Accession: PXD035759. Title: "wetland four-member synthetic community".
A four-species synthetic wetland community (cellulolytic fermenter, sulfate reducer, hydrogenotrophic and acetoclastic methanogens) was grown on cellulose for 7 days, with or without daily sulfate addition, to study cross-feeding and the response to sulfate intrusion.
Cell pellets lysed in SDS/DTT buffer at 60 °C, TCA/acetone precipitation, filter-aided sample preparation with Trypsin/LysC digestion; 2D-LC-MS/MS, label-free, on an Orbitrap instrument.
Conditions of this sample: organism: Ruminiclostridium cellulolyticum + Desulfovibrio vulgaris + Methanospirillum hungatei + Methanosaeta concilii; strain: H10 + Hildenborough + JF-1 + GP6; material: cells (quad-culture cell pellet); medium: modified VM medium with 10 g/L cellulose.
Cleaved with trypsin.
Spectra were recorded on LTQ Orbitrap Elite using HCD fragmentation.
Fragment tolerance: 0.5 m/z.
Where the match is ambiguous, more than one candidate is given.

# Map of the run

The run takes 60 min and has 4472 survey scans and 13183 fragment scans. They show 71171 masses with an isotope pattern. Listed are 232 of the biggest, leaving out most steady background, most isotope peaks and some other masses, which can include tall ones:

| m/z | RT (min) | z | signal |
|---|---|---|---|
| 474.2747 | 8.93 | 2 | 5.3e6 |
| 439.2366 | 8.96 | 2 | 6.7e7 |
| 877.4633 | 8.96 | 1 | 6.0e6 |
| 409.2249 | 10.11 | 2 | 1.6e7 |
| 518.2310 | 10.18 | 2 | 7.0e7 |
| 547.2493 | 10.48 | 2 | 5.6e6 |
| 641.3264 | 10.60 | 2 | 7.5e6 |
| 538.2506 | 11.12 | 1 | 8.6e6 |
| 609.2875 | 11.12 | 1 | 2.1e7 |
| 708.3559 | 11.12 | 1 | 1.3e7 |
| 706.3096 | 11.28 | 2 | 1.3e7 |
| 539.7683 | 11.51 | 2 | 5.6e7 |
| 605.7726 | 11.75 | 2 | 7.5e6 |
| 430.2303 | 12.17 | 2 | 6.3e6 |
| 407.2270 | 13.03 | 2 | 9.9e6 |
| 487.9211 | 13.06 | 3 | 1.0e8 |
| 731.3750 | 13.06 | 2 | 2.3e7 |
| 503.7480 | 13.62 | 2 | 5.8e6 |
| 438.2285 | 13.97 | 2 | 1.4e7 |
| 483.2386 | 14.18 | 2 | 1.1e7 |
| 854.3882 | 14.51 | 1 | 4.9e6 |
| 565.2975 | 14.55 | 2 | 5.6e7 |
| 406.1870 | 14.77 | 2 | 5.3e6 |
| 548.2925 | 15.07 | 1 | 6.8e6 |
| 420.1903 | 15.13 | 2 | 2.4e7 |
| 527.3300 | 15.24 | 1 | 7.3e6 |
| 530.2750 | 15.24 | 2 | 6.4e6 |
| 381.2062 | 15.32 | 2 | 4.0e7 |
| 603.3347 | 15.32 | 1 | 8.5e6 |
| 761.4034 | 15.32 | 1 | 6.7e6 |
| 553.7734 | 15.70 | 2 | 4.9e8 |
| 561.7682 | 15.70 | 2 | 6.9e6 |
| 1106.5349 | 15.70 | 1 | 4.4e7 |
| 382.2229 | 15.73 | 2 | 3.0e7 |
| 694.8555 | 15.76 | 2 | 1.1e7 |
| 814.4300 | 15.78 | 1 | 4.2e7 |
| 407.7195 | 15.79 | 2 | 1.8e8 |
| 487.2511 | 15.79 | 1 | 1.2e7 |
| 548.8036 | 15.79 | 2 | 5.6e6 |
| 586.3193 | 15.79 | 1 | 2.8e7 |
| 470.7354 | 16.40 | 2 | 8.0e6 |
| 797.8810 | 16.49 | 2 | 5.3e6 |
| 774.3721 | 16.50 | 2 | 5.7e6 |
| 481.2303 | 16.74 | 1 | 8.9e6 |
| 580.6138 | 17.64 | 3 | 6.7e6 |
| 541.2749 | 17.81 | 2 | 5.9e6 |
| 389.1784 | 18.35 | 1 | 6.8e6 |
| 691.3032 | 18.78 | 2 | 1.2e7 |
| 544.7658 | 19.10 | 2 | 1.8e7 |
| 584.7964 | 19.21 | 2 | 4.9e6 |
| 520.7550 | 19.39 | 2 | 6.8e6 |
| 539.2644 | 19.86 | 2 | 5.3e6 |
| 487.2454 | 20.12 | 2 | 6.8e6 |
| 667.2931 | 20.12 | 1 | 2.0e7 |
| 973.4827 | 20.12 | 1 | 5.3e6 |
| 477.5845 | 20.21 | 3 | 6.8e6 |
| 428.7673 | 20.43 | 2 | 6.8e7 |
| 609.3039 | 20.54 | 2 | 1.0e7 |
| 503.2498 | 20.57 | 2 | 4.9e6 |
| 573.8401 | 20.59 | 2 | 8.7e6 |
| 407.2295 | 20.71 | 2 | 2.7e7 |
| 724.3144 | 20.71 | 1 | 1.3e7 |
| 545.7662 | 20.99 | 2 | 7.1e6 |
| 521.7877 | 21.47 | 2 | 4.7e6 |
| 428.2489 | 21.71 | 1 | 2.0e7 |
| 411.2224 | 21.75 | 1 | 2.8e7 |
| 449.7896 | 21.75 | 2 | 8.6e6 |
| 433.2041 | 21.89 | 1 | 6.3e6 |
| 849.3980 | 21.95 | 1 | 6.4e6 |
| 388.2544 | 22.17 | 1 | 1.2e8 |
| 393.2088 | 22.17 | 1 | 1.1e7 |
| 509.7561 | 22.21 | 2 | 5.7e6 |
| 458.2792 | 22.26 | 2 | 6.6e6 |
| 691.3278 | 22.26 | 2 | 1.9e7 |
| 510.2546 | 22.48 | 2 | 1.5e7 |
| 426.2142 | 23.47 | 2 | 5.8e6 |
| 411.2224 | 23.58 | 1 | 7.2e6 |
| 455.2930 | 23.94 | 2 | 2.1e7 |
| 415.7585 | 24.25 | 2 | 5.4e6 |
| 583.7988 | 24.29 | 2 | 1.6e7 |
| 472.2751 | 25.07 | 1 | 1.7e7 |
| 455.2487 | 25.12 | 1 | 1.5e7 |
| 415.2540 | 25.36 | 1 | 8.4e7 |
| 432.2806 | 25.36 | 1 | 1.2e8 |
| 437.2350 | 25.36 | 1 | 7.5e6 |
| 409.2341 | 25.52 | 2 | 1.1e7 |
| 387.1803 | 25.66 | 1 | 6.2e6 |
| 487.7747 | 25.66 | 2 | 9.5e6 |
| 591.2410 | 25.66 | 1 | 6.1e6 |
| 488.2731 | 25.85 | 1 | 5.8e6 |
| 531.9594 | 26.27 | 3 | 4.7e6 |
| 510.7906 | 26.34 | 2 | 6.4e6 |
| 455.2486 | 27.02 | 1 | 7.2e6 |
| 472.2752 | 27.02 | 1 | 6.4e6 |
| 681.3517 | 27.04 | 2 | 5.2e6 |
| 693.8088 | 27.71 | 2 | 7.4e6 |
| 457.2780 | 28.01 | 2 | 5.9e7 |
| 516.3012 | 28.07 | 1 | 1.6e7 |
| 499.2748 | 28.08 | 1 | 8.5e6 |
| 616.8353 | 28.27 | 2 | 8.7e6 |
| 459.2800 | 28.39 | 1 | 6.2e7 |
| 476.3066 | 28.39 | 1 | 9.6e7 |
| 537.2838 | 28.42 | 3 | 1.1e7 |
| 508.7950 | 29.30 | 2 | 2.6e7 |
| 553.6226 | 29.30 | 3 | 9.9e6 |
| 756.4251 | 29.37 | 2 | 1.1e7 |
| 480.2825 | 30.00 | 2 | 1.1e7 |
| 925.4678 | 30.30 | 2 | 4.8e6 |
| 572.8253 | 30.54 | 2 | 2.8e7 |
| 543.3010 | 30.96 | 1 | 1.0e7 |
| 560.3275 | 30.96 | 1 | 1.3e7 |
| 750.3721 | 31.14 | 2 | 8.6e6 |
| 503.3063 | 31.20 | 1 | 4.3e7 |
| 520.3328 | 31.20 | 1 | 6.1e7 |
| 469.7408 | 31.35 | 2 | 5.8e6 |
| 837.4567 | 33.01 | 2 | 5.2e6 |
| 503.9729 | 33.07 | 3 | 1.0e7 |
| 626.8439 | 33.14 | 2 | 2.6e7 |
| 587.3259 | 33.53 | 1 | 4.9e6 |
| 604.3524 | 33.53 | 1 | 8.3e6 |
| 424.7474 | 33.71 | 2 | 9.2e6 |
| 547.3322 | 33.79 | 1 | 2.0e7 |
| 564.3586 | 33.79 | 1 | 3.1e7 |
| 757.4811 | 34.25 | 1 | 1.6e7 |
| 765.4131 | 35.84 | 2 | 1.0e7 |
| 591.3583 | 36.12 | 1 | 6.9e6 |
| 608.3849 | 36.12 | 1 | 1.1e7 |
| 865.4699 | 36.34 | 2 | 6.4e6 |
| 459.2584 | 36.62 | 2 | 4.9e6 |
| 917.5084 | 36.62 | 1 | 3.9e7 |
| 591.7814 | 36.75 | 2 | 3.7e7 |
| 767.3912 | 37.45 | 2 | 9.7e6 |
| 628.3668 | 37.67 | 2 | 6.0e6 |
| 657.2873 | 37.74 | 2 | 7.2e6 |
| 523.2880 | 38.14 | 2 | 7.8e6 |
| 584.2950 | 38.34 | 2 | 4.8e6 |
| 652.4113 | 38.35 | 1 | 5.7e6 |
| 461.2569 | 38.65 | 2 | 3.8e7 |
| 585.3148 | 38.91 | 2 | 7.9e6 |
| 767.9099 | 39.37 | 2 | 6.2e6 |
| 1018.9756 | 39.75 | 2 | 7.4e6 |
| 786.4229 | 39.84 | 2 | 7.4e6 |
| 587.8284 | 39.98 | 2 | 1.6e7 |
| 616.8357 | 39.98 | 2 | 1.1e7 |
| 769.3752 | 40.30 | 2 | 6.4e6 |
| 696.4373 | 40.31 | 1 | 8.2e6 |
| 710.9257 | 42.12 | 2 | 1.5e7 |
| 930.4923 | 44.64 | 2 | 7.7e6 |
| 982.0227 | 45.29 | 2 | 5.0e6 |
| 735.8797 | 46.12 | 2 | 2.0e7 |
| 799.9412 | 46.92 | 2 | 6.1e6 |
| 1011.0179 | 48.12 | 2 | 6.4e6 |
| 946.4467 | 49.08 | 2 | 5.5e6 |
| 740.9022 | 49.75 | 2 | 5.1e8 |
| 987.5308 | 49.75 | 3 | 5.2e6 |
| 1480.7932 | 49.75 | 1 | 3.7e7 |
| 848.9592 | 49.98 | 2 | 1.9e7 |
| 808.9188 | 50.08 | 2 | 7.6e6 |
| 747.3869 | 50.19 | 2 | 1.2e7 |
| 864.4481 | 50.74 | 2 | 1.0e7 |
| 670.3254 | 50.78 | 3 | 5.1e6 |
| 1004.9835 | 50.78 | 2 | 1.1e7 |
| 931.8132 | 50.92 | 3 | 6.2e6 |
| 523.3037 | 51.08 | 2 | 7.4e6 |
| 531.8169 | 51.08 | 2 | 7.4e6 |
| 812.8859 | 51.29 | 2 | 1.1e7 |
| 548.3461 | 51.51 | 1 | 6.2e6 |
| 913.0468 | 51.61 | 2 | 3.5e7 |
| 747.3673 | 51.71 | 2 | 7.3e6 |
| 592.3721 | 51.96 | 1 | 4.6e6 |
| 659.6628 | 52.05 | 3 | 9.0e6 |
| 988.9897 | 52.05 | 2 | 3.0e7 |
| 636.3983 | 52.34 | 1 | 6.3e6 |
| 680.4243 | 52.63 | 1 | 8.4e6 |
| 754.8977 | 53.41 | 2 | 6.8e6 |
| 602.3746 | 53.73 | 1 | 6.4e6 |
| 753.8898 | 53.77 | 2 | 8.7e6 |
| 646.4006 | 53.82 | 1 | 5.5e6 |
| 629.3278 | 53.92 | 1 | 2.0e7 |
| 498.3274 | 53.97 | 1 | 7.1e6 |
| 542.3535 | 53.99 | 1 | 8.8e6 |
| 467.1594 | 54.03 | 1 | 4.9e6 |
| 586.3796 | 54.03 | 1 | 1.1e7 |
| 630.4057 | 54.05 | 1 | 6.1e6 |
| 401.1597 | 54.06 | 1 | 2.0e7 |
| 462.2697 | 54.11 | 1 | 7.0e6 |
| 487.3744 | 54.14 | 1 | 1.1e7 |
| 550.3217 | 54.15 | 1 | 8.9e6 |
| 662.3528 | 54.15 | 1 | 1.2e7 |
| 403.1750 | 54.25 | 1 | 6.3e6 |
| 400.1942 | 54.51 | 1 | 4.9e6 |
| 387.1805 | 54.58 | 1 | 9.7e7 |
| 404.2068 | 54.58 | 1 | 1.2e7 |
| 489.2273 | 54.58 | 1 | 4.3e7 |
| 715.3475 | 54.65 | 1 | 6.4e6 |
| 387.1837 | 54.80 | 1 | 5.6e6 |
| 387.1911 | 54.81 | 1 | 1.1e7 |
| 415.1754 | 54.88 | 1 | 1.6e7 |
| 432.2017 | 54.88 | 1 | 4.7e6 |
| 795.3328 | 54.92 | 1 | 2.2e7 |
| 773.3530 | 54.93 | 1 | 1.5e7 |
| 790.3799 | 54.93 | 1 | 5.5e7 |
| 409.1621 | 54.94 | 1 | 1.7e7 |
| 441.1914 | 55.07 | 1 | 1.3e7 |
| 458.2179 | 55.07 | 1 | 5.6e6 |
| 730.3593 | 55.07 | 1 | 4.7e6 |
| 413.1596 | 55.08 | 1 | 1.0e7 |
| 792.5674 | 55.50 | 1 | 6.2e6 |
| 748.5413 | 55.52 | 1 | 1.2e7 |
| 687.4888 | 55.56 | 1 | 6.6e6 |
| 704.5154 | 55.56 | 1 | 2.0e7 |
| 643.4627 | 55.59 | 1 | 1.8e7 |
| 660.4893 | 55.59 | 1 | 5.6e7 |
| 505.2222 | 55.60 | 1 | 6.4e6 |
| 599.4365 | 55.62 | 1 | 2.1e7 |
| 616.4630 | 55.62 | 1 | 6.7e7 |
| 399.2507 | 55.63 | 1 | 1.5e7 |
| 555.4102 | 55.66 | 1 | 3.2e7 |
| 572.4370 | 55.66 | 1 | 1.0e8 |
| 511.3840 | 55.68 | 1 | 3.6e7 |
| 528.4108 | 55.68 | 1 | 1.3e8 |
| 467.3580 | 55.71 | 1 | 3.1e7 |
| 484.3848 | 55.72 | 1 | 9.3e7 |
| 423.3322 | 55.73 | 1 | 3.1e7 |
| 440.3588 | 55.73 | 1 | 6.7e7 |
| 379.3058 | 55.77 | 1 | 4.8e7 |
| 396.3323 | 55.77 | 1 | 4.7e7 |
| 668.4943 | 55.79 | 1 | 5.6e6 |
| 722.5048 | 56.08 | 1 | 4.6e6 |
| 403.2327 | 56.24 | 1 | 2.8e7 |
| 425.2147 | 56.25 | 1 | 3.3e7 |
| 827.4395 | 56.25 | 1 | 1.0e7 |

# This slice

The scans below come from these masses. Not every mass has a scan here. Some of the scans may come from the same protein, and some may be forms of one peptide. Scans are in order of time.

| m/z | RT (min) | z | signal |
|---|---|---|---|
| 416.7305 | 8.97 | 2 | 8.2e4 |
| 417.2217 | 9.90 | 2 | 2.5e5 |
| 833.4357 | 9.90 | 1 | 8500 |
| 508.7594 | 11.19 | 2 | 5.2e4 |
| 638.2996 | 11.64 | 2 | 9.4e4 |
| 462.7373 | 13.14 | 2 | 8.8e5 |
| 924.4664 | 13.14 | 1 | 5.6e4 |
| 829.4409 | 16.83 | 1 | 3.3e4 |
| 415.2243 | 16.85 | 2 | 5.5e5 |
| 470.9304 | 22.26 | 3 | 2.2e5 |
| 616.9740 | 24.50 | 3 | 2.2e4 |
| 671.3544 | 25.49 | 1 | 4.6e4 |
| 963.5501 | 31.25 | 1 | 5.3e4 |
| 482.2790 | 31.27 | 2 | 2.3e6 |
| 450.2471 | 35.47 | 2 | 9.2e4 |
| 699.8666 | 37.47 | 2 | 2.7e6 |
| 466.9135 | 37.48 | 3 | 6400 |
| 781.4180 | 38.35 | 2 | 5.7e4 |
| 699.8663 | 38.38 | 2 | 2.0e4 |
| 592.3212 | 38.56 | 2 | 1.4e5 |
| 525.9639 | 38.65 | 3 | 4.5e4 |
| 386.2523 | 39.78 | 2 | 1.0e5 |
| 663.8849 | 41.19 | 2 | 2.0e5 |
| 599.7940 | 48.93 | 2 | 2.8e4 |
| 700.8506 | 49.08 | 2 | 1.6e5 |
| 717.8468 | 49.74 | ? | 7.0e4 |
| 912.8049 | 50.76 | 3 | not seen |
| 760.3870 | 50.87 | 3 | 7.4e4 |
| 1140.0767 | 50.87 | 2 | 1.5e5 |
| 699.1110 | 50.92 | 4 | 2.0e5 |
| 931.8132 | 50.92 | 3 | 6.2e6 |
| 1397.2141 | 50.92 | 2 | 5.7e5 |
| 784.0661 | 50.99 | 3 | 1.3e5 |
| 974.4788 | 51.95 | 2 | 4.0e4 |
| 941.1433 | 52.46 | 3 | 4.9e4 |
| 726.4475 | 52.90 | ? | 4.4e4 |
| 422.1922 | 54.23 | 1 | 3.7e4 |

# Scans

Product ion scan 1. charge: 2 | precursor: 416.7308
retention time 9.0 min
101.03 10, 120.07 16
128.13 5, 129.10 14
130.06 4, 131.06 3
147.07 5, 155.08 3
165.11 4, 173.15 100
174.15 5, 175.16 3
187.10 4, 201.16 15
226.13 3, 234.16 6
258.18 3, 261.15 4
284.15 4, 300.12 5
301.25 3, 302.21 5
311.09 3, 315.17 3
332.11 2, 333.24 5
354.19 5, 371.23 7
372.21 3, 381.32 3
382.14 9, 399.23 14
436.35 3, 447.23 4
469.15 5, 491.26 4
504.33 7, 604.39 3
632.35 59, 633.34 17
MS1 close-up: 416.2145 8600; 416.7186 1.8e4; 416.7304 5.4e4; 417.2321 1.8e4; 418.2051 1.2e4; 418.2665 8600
Peak annotations:
129.10 → y1-H2O
147.07 → y1
173.15 → a2
201.16 → b2
234.16 → y2
258.18 → b3
333.24 → y3
447.23 → y4
504.33 → y5
632.35 → y7
633.34 → y7 M+1
Candidates:
- TVGAGNVSK, probability 99%

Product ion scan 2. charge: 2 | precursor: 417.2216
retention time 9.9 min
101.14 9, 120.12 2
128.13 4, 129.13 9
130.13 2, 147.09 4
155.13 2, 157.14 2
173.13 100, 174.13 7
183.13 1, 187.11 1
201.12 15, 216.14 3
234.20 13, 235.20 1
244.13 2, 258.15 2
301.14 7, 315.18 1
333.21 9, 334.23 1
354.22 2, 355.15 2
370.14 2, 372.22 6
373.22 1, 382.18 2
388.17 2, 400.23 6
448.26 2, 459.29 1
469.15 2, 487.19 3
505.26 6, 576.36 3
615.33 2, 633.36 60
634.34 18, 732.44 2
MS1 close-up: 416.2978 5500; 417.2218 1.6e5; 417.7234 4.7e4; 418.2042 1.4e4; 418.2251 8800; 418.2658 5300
Relative to scan 1, the neutral mass is about 0.98 Da heavier. Shared peaks include scan 1's b2, b3, y1, y2 and y3.
Peak annotations:
129.13 → y1-H2O
147.09 → y1
173.13 → a2
201.12 → b2
216.14 → y2-H2O
234.20 → y2
258.15 → b3
301.14 → a4
333.21 → y3
487.19 → y5-H2O
505.26 → y5
576.36 → y6
615.33 → y7-H2O
633.36 → y7
634.34 → y7 M+1
Candidates:
- TVGAGN(+0.98)VSK, probability 98%

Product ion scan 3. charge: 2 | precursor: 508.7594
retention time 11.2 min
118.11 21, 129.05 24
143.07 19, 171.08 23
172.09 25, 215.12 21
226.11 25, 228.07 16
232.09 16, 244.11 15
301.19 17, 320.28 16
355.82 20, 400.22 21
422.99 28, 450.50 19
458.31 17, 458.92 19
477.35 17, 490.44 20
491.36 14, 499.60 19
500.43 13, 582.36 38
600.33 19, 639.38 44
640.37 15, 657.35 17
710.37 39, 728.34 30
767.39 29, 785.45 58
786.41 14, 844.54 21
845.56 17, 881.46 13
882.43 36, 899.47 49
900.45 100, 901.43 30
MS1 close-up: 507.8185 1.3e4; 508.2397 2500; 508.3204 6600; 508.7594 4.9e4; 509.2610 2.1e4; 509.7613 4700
Peak annotations:
118.11 → y1
215.12 → y2-NH3
226.11 → b3-H2O
232.09 → y2
244.11 → b3
400.22 → b4
582.36 → b6-H2O
600.33 → b6
639.38 → b7-H2O
657.35 → b7
710.37 → b8-H2O
728.34 → b8
767.39 → b9-H2O
785.45 → b9
786.41 → b9 M+1
881.46 → b10-H2O
882.43 → b10-NH3
899.47 → b10
Candidates:
- EGGRTVGAGNV, probability 99%

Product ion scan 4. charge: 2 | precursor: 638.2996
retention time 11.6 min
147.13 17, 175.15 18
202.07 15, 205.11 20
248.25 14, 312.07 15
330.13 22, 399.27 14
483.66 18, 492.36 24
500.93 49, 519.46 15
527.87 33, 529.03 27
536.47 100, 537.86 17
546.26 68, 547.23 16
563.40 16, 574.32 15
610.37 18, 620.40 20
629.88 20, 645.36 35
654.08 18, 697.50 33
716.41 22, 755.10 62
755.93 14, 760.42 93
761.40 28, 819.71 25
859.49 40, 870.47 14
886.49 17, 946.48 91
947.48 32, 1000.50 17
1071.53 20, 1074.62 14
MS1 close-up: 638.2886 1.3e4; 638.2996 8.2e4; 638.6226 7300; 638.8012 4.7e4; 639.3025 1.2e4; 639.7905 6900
Peak annotations:
175.15 → y1
202.07 → b2
312.07 → b3-H2O
330.13 → b3
399.27 → b4-H2O
537.86 → y10(2+)
546.26 → y5
547.23 → y5 M+1
645.36 → y6
760.42 → y7
761.40 → y7 M+1
859.49 → y8
946.48 → y9
947.48 → y9 M+1
1074.62 → y10
Candidates:
- NSQSVDVGNAER, probability 99%

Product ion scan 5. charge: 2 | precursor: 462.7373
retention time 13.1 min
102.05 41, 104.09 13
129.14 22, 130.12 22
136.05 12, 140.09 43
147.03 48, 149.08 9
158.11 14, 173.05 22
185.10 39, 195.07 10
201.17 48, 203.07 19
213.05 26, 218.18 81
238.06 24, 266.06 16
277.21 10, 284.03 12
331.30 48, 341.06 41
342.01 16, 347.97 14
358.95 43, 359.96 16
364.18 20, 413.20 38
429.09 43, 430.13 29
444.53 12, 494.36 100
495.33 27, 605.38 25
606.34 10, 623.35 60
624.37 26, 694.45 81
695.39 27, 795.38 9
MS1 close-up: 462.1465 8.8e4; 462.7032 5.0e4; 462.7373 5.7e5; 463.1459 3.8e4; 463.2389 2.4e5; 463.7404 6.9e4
Peak annotations:
102.05 → a1
129.14 → y1-H2O
130.12 → y1-NH3
136.05 → immonium Y
147.03 → y1
201.17 → y2-NH3
203.07 → a2
213.05 → b2-H2O
218.18 → y2
331.30 → y3
347.97 → y6(2+)
413.20 → b4-H2O
494.36 → y4
495.33 → y4 M+1
605.38 → y5-H2O
623.35 → y5
624.37 → y5 M+1
694.45 → y6
695.39 → y6 M+1
795.38 → y7
Candidates:
- ETAEYLAK, probability 99%

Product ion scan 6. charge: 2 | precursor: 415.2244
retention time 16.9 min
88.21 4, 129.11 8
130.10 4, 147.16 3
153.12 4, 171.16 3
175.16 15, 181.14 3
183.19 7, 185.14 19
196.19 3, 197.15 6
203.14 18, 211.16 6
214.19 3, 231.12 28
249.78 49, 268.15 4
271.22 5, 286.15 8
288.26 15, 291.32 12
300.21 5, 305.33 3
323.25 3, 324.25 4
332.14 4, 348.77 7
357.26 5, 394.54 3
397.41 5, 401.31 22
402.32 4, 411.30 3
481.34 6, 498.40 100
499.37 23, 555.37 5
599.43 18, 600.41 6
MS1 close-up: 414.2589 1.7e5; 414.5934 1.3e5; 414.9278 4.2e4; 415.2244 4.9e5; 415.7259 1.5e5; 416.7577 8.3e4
Peak annotations:
175.16 → y1
203.14 → a2
231.12 → b2
249.78 → y4(2+)
271.22 → y2-NH3
288.26 → y2
291.32 → y5-H2O(2+)
300.21 → y5(2+)
332.14 → b3
401.31 → y3
402.32 → y3 M+1
481.34 → y4-NH3
498.40 → y4
499.37 → y4 M+1
599.43 → y5
600.41 → y5 M+1
Candidates:
- DDTPIIR, probability 99%

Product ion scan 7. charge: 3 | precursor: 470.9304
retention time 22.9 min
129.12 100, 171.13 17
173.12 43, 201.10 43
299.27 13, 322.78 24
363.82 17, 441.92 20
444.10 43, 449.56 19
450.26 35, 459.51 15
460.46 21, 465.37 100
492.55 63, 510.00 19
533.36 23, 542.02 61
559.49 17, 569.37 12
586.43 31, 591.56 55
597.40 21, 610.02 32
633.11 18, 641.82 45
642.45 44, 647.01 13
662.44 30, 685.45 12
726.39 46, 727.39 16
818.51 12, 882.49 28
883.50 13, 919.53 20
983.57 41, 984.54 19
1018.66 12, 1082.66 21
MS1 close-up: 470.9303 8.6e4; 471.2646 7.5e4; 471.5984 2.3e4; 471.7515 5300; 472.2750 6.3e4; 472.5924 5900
Peak annotations:
129.12 → y1-H2O
299.27 → y4(2+)
363.82 → y5(2+)
441.92 → y7(2+)
450.26 → y3
465.37 → p-H2O(3+)
492.55 → y8(2+)
542.02 → y9(2+)
569.37 → b6-NH3
586.43 → b6
591.56 → y10(2+)
597.40 → y4
633.11 → b11(2+) or y11-H2O(2+)
641.82 → y11(2+)
685.45 → b7
726.39 → y5
727.39 → y5 M+1
882.49 → y7
883.50 → y7 M+1
983.57 → y8
984.54 → y8 M+1
1082.66 → y9
Candidates:
- KTVVTGVEM(+15.99)FRK, probability 99%

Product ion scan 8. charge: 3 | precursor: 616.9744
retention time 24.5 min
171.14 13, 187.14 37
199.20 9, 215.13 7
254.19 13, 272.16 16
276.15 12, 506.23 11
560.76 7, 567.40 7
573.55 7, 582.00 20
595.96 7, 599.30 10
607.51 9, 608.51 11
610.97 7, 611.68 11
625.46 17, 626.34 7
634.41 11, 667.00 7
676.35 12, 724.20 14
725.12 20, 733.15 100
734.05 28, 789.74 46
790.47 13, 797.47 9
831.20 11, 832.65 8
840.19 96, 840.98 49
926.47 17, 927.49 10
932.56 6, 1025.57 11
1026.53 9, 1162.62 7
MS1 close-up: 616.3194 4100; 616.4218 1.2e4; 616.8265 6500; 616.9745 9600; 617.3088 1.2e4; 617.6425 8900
Peak annotations:
171.14 → b2
254.19 → b3-H2O
272.16 → b3
276.15 → y2
506.23 → y4
582.00 → y9(2+)
599.30 → b11-H2O(2+)
608.51 → b11(2+)
610.97 → p-H2O(3+)
625.46 → y10(2+)
634.41 → y5
667.00 → y11-H2O(2+)
733.15 → y12(2+)
789.74 → y13(2+)
797.47 → y6
840.19 → y14(2+)
926.47 → y7
927.49 → y7 M+1
1025.57 → y8
1026.53 → y8 M+1
1162.62 → y9
Candidates:
- GITINTSHVEYQTETR, probability 99%

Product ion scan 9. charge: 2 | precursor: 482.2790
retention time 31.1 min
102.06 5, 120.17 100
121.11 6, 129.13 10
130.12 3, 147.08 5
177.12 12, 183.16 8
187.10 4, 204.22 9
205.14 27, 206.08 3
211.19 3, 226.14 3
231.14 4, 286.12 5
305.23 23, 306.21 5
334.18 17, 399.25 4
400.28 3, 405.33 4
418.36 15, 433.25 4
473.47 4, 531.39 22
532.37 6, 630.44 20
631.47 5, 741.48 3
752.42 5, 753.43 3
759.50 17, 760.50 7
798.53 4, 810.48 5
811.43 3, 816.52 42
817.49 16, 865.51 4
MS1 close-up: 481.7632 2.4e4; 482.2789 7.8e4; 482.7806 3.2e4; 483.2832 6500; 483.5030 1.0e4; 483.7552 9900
Peak annotations:
129.13 → y1-H2O
147.08 → y1
177.12 → a2
204.22 → y2
205.14 → b2
305.23 → y3
334.18 → b3
405.33 → a4
418.36 → y4
433.25 → b4
473.47 → p-H2O(2+)
531.39 → y5
532.37 → y5 M+1
630.44 → y6
741.48 → y7-H2O
759.50 → y7
760.50 → b7
798.53 → y8-H2O
816.52 → y8
817.49 → b8
Candidates:
- FGEVLLTGK, probability 99%

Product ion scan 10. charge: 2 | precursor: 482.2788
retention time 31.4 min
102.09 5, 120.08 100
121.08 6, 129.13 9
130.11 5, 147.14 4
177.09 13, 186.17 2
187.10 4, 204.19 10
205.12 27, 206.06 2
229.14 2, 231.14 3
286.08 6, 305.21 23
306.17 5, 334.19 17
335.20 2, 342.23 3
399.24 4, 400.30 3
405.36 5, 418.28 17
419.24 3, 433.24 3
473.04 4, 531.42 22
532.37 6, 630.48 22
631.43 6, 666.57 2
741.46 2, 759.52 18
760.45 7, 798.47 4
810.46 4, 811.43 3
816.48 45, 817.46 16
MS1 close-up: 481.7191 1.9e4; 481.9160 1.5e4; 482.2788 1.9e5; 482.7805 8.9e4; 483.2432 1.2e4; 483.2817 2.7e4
Same precursor as scan 9 and at about the same time. Recurring here: that scan's y1, y2, y3, y4, y5, y6, y7 and y8.
Peak annotations:
129.13 → y1-H2O
147.14 → y1
177.09 → a2
186.17 → y2-H2O
204.19 → y2
205.12 → b2
305.21 → y3
334.19 → b3
418.28 → y4
419.24 → y4 M+1
433.24 → b4
531.42 → y5
532.37 → y5 M+1
630.48 → y6
741.46 → y7-H2O
759.52 → y7
760.45 → b7
798.47 → y8-H2O
816.48 → y8
Candidates:
- FGEVLLTGK, probability 99%

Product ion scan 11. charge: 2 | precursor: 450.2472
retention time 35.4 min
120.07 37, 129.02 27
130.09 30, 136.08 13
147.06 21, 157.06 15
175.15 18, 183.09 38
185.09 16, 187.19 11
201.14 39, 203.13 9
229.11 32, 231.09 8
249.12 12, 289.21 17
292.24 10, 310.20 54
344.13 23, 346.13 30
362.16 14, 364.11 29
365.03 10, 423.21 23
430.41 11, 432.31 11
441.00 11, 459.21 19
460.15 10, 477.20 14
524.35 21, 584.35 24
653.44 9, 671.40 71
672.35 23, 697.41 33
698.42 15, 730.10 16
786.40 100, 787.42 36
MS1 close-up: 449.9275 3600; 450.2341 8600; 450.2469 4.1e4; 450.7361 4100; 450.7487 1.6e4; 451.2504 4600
Peak annotations:
120.07 → immonium F
129.02 → y1-H2O
130.09 → y1-NH3
136.08 → immonium Y
147.06 → y1
201.14 → a2
229.11 → b2
292.24 → y2-H2O
310.20 → y2
423.21 → y3
459.21 → b4-H2O
477.20 → b4
524.35 → y4
671.40 → y5
672.35 → y5 M+1
786.40 → y6
787.42 → y6 M+1
Candidates:
- IDFTLYK, probability 99%

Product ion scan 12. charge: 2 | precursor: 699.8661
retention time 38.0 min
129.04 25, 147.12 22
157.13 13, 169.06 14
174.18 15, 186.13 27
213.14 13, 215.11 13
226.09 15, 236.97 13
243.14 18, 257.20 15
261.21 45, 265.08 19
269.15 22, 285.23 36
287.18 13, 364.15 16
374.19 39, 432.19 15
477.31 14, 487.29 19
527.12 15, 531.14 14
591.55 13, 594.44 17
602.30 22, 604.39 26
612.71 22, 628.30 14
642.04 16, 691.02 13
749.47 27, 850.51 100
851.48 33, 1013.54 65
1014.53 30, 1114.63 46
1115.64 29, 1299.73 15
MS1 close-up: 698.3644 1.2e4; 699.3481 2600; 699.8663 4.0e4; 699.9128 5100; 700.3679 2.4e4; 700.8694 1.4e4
Peak annotations:
129.04 → a2 or y1-H2O
147.12 → y1
157.13 → b2
243.14 → y2-H2O
257.20 → a3
261.21 → y2
285.23 → b3
374.19 → y3
487.29 → y4
531.14 → b5-H2O
602.30 → y5
691.02 → p-H2O(2+)
749.47 → y6
850.51 → y7
851.48 → y7 M+1
1013.54 → y8
1014.53 → y8 M+1
1114.63 → y9
1115.64 → y9 M+1
1299.73 → y11
Candidates:
- VGQTYTFDIINK, probability 99%

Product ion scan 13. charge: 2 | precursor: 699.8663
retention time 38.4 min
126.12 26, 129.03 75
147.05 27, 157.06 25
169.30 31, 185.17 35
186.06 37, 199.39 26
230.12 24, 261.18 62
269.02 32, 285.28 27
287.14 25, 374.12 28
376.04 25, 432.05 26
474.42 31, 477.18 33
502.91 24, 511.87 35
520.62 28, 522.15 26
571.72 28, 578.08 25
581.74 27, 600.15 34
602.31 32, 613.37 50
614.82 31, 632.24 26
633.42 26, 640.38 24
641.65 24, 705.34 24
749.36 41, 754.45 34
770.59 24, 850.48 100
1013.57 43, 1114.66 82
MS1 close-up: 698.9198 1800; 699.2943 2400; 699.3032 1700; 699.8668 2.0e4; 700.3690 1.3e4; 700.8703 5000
Same precursor as scan 12 and at about the same time. Recurring here: that scan's y1, y2, y3, y5, y6, y7, y8 and y9.
Peak annotations:
129.03 → a2
147.05 → y1
157.06 → b2
261.18 → y2
285.28 → b3
374.12 → y3
602.31 → y5
632.24 → b6-H2O
633.42 → b6-NH3
749.36 → y6
850.48 → y7
1013.57 → y8
1114.66 → y9
Candidates:
- VGQTYTFDIINK, probability 99%

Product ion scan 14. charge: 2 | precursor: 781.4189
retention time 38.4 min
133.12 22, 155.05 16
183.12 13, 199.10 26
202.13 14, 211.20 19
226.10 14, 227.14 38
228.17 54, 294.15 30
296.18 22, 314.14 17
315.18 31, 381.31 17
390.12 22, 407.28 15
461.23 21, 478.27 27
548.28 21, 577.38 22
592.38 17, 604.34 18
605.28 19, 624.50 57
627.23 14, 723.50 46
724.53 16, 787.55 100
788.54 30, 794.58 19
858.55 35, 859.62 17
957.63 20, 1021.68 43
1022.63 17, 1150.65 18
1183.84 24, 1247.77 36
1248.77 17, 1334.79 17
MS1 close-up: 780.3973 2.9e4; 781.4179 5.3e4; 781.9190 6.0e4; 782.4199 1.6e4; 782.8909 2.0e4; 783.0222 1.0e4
Peak annotations:
211.20 → b2-NH3
228.17 → b2
294.15 → y2
315.18 → b3
407.28 → y3
461.23 → y4-NH3
478.27 → y4
577.38 → y5
624.50 → y11(2+)
787.55 → y7
788.54 → y7 M+1
858.55 → y8
859.62 → y8 M+1
1021.68 → y9
1022.63 → y9 M+1
1150.65 → y10
1247.77 → y11
1248.77 → y11 M+1
1334.79 → y12
Candidates:
- INSPEYAPIVALM(+15.99)K, probability 99%

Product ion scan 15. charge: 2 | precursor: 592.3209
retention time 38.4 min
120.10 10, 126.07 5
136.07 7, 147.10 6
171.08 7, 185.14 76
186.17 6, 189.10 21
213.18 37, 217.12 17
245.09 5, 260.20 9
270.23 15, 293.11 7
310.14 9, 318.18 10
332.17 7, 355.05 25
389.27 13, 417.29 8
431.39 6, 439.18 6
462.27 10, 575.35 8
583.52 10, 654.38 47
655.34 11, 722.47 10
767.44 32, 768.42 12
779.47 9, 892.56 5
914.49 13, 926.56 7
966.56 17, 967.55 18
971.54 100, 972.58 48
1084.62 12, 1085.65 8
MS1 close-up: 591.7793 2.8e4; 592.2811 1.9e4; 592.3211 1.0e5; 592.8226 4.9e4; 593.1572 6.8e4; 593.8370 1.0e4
Peak annotations:
120.10 → immonium F
136.07 → immonium Y
147.10 → y1
185.14 → a2
213.18 → b2
270.23 → b3
293.11 → y2-NH3
310.14 → y2
389.27 → a4
417.29 → b4
439.18 → y3
583.52 → p-H2O(2+)
654.38 → y6
655.34 → y6 M+1
767.44 → y7
768.42 → y7 M+1
914.49 → y8
971.54 → y9
972.58 → y9 M+1
1084.62 → y10
1085.65 → y10 M+1
Candidates:
- VLGFLGSAEYK, probability 99%

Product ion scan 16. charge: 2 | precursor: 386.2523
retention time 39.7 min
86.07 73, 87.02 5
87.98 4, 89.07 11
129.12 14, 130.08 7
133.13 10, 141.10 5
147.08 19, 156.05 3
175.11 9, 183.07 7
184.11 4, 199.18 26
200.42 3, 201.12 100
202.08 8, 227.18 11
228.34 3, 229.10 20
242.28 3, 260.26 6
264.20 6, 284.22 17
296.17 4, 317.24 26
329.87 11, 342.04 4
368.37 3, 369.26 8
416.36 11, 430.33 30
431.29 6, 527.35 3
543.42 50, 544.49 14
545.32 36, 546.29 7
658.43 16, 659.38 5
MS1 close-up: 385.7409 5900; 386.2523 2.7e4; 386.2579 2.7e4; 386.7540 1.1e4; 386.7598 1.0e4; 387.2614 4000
Peak annotations:
86.07 → immonium L/I
129.12 → y1-H2O
147.08 → y1
201.12 → a2
229.10 → b2
242.28 → y2-H2O
260.26 → y2
317.24 → y3
430.33 → y4
431.29 → y4 M+1
543.42 → y5
544.49 → y5 M+1
Candidates:
- DLLLGLK, probability 80%
- another sequence or form, probability 20%

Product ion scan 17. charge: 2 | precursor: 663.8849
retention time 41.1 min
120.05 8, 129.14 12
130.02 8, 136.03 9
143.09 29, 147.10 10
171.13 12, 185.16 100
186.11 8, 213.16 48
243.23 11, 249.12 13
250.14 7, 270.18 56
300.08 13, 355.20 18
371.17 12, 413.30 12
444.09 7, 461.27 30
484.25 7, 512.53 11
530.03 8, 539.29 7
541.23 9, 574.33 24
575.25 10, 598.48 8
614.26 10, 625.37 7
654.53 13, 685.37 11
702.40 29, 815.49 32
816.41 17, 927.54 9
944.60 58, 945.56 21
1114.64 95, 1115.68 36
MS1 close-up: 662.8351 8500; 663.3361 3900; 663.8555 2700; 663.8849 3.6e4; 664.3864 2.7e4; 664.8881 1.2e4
Peak annotations:
129.14 → y1-H2O
147.10 → y1
185.16 → a2
213.16 → b2
270.18 → b3
355.20 → a4
444.09 → y4-NH3
461.27 → y4
484.25 → a5
574.33 → y5
575.25 → y5 M+1
625.37 → b6
685.37 → y6-NH3
702.40 → y6
815.49 → y7
816.41 → y7 M+1
927.54 → y8-NH3
944.60 → y8
945.56 → y8 M+1
1114.64 → y10
1115.68 → y10 M+1
Candidates:
- VLGIELQINEAK, probability 99%

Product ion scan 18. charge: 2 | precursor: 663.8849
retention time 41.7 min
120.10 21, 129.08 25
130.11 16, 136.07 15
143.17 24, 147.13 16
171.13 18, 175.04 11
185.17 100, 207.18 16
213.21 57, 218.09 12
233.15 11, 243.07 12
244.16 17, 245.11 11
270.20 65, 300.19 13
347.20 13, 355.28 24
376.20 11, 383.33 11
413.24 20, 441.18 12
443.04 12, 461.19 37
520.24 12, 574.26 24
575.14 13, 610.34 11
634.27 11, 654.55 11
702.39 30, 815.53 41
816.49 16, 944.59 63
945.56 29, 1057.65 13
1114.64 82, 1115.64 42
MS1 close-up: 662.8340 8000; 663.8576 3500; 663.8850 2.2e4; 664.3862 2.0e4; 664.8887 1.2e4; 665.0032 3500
Same precursor as scan 17. Recurring here: that scan's b3, y1, y4, y5, y6, y7, y8 and y10.
Peak annotations:
129.08 → y1-H2O
147.13 → y1
185.17 → a2
213.21 → b2
218.09 → y2
270.20 → b3
347.20 → y3
355.28 → a4
383.33 → b4
461.19 → y4
574.26 → y5
702.39 → y6
815.53 → y7
816.49 → y7 M+1
944.59 → y8
945.56 → y8 M+1
1057.65 → y9
1114.64 → y10
1115.64 → y10 M+1
Candidates:
- VLGIELQINEAK, probability 99%

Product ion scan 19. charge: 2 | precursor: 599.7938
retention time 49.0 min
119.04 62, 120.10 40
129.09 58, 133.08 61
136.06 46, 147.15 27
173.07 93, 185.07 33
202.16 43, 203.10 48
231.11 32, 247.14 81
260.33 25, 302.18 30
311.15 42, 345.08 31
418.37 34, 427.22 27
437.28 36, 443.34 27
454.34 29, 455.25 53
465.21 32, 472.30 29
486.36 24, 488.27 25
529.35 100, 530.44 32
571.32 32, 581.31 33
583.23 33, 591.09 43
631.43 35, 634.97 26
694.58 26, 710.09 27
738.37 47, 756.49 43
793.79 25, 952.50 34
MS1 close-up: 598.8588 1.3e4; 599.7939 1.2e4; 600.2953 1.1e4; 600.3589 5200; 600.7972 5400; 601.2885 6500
Peak annotations:
120.10 → immonium F
136.06 → immonium Y
203.10 → a2
231.11 → b2
247.14 → y2
302.18 → b3
443.34 → y4
465.21 → b4
591.09 → p-H2O(2+)
738.37 → b7-H2O
756.49 → b7
952.50 → b9
Candidates:
- MVAYFGSPVID, probability 99%

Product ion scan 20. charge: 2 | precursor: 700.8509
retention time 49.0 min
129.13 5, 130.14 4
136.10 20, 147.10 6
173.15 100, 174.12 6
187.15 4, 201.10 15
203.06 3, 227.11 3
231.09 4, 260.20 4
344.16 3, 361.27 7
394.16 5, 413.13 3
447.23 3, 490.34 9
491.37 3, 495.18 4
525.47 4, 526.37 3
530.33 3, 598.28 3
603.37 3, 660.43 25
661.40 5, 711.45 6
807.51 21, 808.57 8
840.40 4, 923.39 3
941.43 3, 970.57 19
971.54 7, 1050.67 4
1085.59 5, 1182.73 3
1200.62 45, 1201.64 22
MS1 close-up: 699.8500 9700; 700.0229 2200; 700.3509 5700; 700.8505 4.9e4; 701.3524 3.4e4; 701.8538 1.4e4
Peak annotations:
129.13 → y1-H2O
136.10 → immonium Y
147.10 → y1
173.15 → a2
201.10 → b2
260.20 → y2
344.16 → y3-NH3
361.27 → y3
413.13 → b4-H2O
490.34 → y4
491.37 → y4 M+1
603.37 → y5
660.43 → y6
661.40 → y6 M+1
807.51 → y7
808.57 → y7 M+1
970.57 → y8
971.54 → y8 M+1
1085.59 → y9
1182.73 → y10-H2O
1200.62 → y10
1201.64 → y10 M+1
Candidates:
- SLDDYFGLETLK, probability 99%

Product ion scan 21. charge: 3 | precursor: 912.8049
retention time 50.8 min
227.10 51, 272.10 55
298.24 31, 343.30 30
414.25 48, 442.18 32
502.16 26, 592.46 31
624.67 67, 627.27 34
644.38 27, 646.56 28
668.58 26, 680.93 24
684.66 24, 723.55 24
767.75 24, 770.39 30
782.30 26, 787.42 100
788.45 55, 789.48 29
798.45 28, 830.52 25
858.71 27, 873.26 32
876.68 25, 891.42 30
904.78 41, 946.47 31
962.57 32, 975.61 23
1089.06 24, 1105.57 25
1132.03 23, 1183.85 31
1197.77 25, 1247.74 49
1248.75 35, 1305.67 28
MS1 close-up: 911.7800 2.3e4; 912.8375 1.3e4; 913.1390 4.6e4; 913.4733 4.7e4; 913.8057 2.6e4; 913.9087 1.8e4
Peak annotations:
272.10 → b3
442.18 → b5
787.42 → y7
788.45 → y7 M+1
858.71 → b17(2+) or y8
975.61 → b19(2+)
1183.85 → y22(2+)
1247.74 → y11
1248.75 → y11 M+1
Candidates:
- SALVALESTSTDINSPEYAPIVALM(+15.99)K, probability 90%

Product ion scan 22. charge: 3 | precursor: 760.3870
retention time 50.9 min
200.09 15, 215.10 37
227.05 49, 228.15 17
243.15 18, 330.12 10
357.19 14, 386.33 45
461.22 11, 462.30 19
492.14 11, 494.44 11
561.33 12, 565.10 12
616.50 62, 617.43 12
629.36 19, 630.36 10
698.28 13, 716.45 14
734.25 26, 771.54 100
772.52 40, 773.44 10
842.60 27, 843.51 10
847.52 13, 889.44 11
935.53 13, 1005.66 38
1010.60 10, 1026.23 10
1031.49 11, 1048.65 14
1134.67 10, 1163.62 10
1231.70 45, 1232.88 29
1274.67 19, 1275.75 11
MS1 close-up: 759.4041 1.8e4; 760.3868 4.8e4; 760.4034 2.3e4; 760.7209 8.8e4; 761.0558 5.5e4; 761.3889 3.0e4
Peak annotations:
215.10 → a2
243.15 → b2
330.12 → b3
386.33 → y7(2+)
462.30 → y4
561.33 → y5
616.50 → y11(2+)
734.25 → b7
771.54 → y7
772.52 → y7 M+1
842.60 → y8
843.51 → y8 M+1
847.52 → b8
1005.66 → y9
1031.49 → b10-NH3
1048.65 → b10
1134.67 → y10
1231.70 → y11
1232.88 → y11 M+1
1274.67 → b12
1275.75 → b12 M+1
Candidates:
- LESTSTDINSPEYAPIVALMK, probability 99%

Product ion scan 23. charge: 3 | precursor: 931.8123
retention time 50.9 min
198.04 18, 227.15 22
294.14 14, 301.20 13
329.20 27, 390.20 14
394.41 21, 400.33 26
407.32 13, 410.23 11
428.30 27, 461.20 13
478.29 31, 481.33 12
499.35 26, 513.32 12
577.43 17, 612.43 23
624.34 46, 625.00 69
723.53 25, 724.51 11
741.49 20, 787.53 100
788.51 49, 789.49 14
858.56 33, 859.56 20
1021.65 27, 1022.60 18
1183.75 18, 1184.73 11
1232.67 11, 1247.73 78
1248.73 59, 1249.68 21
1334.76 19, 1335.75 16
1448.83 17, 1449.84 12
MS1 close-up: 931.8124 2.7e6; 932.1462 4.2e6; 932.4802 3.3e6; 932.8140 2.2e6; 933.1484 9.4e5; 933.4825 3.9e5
Relative to scan 21, this peptide measures about 57.02 Da heavier. Recurring here: scan 21's y7, y11 and y22(2+). Shifted by that mass: that scan's b3 to 329.20 (b4 here), b5 to 499.35 (b6 here).
Peak annotations:
294.14 → y2
301.20 → a4
329.20 → b4
390.20 → y3-NH3
394.41 → y7(2+)
400.33 → a5
407.32 → y3
410.23 → b5-H2O
428.30 → b5
461.20 → y4-NH3
478.29 → y4
481.33 → b6-H2O
499.35 → b6
577.43 → y5
612.43 → b7
624.34 → y11(2+)
723.53 → b8-H2O
724.51 → b8-H2O M+1
741.49 → b8
787.53 → y7
788.51 → y7 M+1
858.56 → y8
859.56 → y8 M+1
1021.65 → y9
1022.60 → y9 M+1
1183.75 → y22(2+)
1232.67 → b13
1247.73 → y11
1248.73 → y11 M+1
1334.76 → y12
1335.75 → y12 M+1
1448.83 → y13
1449.84 → y13 M+1
Candidates:
- GSALVALESTSTDINSPEYAPIVALM(+15.99)K, probability 99%

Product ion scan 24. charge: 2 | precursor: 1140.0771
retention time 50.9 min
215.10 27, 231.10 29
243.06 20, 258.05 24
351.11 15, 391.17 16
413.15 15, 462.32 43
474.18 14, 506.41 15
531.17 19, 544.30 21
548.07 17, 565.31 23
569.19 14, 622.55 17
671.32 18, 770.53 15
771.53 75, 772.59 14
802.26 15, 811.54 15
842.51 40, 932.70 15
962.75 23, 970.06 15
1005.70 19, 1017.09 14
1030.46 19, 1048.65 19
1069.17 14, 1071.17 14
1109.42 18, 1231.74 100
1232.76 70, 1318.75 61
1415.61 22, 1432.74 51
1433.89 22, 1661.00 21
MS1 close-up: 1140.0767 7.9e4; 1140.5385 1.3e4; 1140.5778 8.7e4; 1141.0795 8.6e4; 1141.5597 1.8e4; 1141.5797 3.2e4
The same neutral mass as scan 22, in a different charge state and at about the same time. The peaks in common include that scan's b2, b10, y4, y7, y8, y9 and y11.
Peak annotations:
215.10 → a2
243.06 → b2
391.17 → y3
413.15 → b4-H2O
462.32 → y4
544.30 → y5-NH3
771.53 → y7
772.59 → y7 M+1
842.51 → y8
1005.70 → y9
1030.46 → b10-H2O
1048.65 → b10
1231.74 → y11
1232.76 → y11 M+1
1318.75 → y12
1432.74 → y13
1433.89 → y13 M+1
1661.00 → y15
Candidates:
- LESTSTDINSPEYAPIVALMK, probability 99%

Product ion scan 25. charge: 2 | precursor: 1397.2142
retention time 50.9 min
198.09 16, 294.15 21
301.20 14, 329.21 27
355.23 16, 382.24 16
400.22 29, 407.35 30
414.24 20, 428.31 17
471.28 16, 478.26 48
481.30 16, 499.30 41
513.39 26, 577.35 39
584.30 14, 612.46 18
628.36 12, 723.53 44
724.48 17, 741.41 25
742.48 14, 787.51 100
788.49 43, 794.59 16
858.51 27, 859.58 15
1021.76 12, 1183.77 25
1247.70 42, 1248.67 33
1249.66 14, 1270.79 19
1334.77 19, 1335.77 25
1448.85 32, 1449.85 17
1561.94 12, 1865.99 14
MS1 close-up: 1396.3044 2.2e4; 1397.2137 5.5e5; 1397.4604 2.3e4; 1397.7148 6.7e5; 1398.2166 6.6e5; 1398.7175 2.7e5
Same neutral mass as scan 23, in a different charge state and at about the same time. Shared peaks include that scan's y5, y7, y8, y9, y11, y12, y13 and y22(2+).
Peak annotations:
198.09 → b3-H2O
294.15 → y2
301.20 → a4
329.21 → b4
400.22 → a5
407.35 → y3
428.31 → b5
471.28 → a6
478.26 → y4
481.30 → b6-H2O
499.30 → b6
577.35 → y5
584.30 → a7
612.46 → b7
723.53 → b8-H2O
724.48 → b8-H2O M+1
741.41 → b8
742.48 → b8 M+1
787.51 → y7
788.49 → y7 M+1
858.51 → y8
859.58 → y8 M+1
1021.76 → y9
1183.77 → y22(2+)
1247.70 → y11
1248.67 → y11 M+1
1334.77 → y12
1448.85 → y13
1449.85 → y13 M+1
1561.94 → y14
Candidates:
- GSALVALESTSTDINSPEYAPIVALM(+15.99)K, probability 99%

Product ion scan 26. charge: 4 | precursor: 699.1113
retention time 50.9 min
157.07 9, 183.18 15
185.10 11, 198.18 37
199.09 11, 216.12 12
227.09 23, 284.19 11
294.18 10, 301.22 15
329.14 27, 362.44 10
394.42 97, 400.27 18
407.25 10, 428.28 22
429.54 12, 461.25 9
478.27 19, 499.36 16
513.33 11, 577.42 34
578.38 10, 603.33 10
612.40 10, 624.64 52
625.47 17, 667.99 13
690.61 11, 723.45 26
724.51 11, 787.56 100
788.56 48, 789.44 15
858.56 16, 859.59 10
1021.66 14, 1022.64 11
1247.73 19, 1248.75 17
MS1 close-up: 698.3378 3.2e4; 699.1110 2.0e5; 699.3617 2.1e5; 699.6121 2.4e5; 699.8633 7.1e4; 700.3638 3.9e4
The same neutral mass as scan 23, at another charge and at about the same time. Shared peaks include that scan's y4, y5, y7, y7(2+), y8, y9, y11 and y11(2+).
Peak annotations:
198.18 → b3-H2O
216.12 → b3
294.18 → y2
301.22 → a4
329.14 → b4
394.42 → y7(2+)
400.27 → a5
407.25 → y3
428.28 → b5
461.25 → y4-NH3
478.27 → y4
499.36 → b6
577.42 → y5
578.38 → y5 M+1
612.40 → b7
624.64 → y11(2+)
667.99 → y12(2+)
690.61 → y6
723.45 → b8-H2O
724.51 → b8-H2O M+1
787.56 → y7
788.56 → y7 M+1
858.56 → y8
859.59 → y8 M+1
1021.66 → y9
1022.64 → y9 M+1
1247.73 → y11
1248.75 → y11 M+1
Candidates:
- GSALVALESTSTDINSPEYAPIVALM(+15.99)K, probability 99%

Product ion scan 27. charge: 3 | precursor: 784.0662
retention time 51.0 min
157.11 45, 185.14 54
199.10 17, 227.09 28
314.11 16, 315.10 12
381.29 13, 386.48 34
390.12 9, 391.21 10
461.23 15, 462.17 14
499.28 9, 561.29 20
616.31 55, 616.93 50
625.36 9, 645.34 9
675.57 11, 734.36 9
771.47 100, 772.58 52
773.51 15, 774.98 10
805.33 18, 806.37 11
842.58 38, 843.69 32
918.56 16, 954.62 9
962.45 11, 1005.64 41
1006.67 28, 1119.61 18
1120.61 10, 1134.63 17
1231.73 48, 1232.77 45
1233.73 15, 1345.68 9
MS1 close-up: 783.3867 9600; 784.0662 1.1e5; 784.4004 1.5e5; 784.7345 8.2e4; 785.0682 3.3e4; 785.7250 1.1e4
Relative to scan 24, this peptide measures about 71.04 Da heavier. Recurring here: scan 24's y3, y7, y8, y9 and y11. Moved by the same mass: scan 24's b2 to 314.11 (b3 here), b10 to 1119.61 (b11 here).
Peak annotations:
157.11 → a2
185.14 → b2
314.11 → b3
386.48 → y7(2+)
391.21 → y3
561.29 → y5
616.31 → y11(2+)
771.47 → y7
772.58 → y7 M+1
805.33 → b8
806.37 → b8 M+1
842.58 → y8
918.56 → b9
1005.64 → y9
1006.67 → y9 M+1
1119.61 → b11
1120.61 → b11 M+1
1134.63 → y10
1231.73 → y11
1232.77 → y11 M+1
1345.68 → b13
Candidates:
- ALESTSTDINSPEYAPIVALMK, probability 99%

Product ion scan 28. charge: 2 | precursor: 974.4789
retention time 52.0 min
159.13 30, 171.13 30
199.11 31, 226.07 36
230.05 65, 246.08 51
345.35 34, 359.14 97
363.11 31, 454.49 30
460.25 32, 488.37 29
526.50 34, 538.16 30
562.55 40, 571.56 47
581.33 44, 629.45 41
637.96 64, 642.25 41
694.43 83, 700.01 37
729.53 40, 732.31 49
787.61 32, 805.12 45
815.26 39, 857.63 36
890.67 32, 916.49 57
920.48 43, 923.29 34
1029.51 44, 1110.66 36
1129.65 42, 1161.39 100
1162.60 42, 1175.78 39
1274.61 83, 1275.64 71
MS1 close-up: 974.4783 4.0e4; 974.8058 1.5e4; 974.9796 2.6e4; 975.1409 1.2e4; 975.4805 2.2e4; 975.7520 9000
Peak annotations:
246.08 → b2
359.14 → b3
363.11 → y4
460.25 → b4
642.25 → b7-NH3
787.61 → y8
1161.39 → y12 or b12
1274.61 → b13
1275.64 → b13 M+1
Candidates:
- NMITGAAQMDGAILVVSAAD, probability 90%

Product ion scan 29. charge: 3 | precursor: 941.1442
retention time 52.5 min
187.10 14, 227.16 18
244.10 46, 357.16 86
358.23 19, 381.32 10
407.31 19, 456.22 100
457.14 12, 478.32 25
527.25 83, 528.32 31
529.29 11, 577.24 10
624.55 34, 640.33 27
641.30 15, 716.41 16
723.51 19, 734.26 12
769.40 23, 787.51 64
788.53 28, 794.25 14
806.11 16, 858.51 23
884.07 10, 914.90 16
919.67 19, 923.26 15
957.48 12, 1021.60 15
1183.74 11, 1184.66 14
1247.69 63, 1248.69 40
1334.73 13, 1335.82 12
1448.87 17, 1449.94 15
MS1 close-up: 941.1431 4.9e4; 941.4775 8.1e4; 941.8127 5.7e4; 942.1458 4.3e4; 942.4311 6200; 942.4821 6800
Compared with scan 26, the neutral mass is about 27.99 Da heavier. The peaks in common include scan 26's y3, y4, y5, y7, y8, y9, y11 and y11(2+). Shifted by that mass: scan 26's b3 to 244.10, b4 to 357.16, b5 to 456.22, b6 to 527.25, b7 to 640.33.
Peak annotations:
244.10 → b3
357.16 → b4
358.23 → b4 M+1
407.31 → y3
456.22 → b5
457.14 → b5 M+1
478.32 → y4
527.25 → b6
528.32 → b6 M+1
577.24 → y5
624.55 → y11(2+)
640.33 → b7
641.30 → b7 M+1
769.40 → b8
787.51 → y7
788.53 → y7 M+1
858.51 → y8
957.48 → b10
1021.60 → y9
1183.74 → y22(2+)
1247.69 → y11
1248.69 → y11 M+1
1334.73 → y12
1335.82 → y12 M+1
1448.87 → y13
1449.94 → y13 M+1
Candidates:
- (+27.99)-GSALVALESTSTDINSPEYAPIVALM(+15.99)K, probability 90%

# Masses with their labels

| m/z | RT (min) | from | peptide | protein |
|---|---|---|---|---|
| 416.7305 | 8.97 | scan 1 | TVGAGNVSK | tuf |
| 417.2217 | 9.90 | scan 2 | TVGAGN(+0.98)VSK | tuf |
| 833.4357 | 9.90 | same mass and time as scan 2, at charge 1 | TVGAGN(+0.98)VSK | tuf |
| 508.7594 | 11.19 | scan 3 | EGGRTVGAGNV | tuf |
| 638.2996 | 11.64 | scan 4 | NSQSVDVGNAER | Carbohydrate-binding family 9 (B8I288) |
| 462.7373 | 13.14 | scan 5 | ETAEYLAK | Carbohydrate-binding family 9 (B8I288) |
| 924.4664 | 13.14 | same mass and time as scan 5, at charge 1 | ETAEYLAK | Carbohydrate-binding family 9 (B8I288) |
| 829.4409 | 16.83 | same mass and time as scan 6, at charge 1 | DDTPIIR | tuf |
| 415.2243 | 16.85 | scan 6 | DDTPIIR | tuf |
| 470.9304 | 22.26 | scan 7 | KTVVTGVEM(+15.99)FRK | tuf |
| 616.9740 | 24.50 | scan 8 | GITINTSHVEYQTETR | tuf |
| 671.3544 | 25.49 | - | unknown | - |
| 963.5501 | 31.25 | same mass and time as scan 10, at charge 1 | FGEVLLTGK | Carbohydrate-binding family 9 (B8I288) |
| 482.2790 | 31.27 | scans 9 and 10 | FGEVLLTGK | Carbohydrate-binding family 9 (B8I288) |
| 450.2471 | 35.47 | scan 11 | IDFTLYK | Carbohydrate-binding family 9 (B8I288) |
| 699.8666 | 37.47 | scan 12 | VGQTYTFDIINK | Carbohydrate-binding family 9 (B8I288) |
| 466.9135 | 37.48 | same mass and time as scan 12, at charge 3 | VGQTYTFDIINK | Carbohydrate-binding family 9 (B8I288) |
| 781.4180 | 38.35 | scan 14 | INSPEYAPIVALM(+15.99)K | tuf |
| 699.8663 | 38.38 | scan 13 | VGQTYTFDIINK | Carbohydrate-binding family 9 (B8I288) |
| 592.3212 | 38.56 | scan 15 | VLGFLGSAEYK | tuf |
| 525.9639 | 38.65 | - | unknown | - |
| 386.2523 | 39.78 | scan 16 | DLLLGLK (uncertain) | - |
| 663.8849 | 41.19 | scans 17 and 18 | VLGIELQINEAK | Carbohydrate-binding family 9 (B8I288) |
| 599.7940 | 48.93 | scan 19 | MVAYFGSPVID | Carbohydrate-binding family 9 (B8I288) |
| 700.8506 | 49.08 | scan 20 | SLDDYFGLETLK | rpsI |
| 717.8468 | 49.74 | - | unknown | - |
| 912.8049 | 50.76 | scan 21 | SALVALESTSTDINSPEYAPIVALM(+15.99)K | tuf |
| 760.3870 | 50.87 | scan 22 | LESTSTDINSPEYAPIVALMK | tuf |
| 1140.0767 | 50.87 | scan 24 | LESTSTDINSPEYAPIVALMK | tuf |
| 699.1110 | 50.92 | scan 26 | GSALVALESTSTDINSPEYAPIVALM(+15.99)K | tuf |
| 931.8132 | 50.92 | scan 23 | GSALVALESTSTDINSPEYAPIVALM(+15.99)K | tuf |
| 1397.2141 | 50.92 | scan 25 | GSALVALESTSTDINSPEYAPIVALM(+15.99)K | tuf |
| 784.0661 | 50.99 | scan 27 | ALESTSTDINSPEYAPIVALMK | tuf |
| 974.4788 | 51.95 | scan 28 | NMITGAAQMDGAILVVSAAD | tuf |
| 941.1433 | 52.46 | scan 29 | (+27.99)-GSALVALESTSTDINSPEYAPIVALM(+15.99)K | tuf |
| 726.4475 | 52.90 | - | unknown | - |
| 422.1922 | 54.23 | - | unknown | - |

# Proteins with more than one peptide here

- Scans 1, 2, 3, 6, 7, 8, 14, 15, 21, 22, 23, 24, 25, 26, 27, 28 and 29: 12 peptides of Elongation factor Tu (tuf, B8I5N8). These scans cover residues 35-45, 60-75, 91-110, 166-199, 259-270 and 385-397 of its 400 residues.
- Scans 4, 5, 9, 10, 11, 12, 13, 17, 18 and 19: 7 peptides of Carbohydrate-binding family 9 (Ccel_3463, B8I288). These scans cover residues 54-65, 147-157, 245-256, 285-296, 320-328, 351-357 and 603-610 of its 691 residues.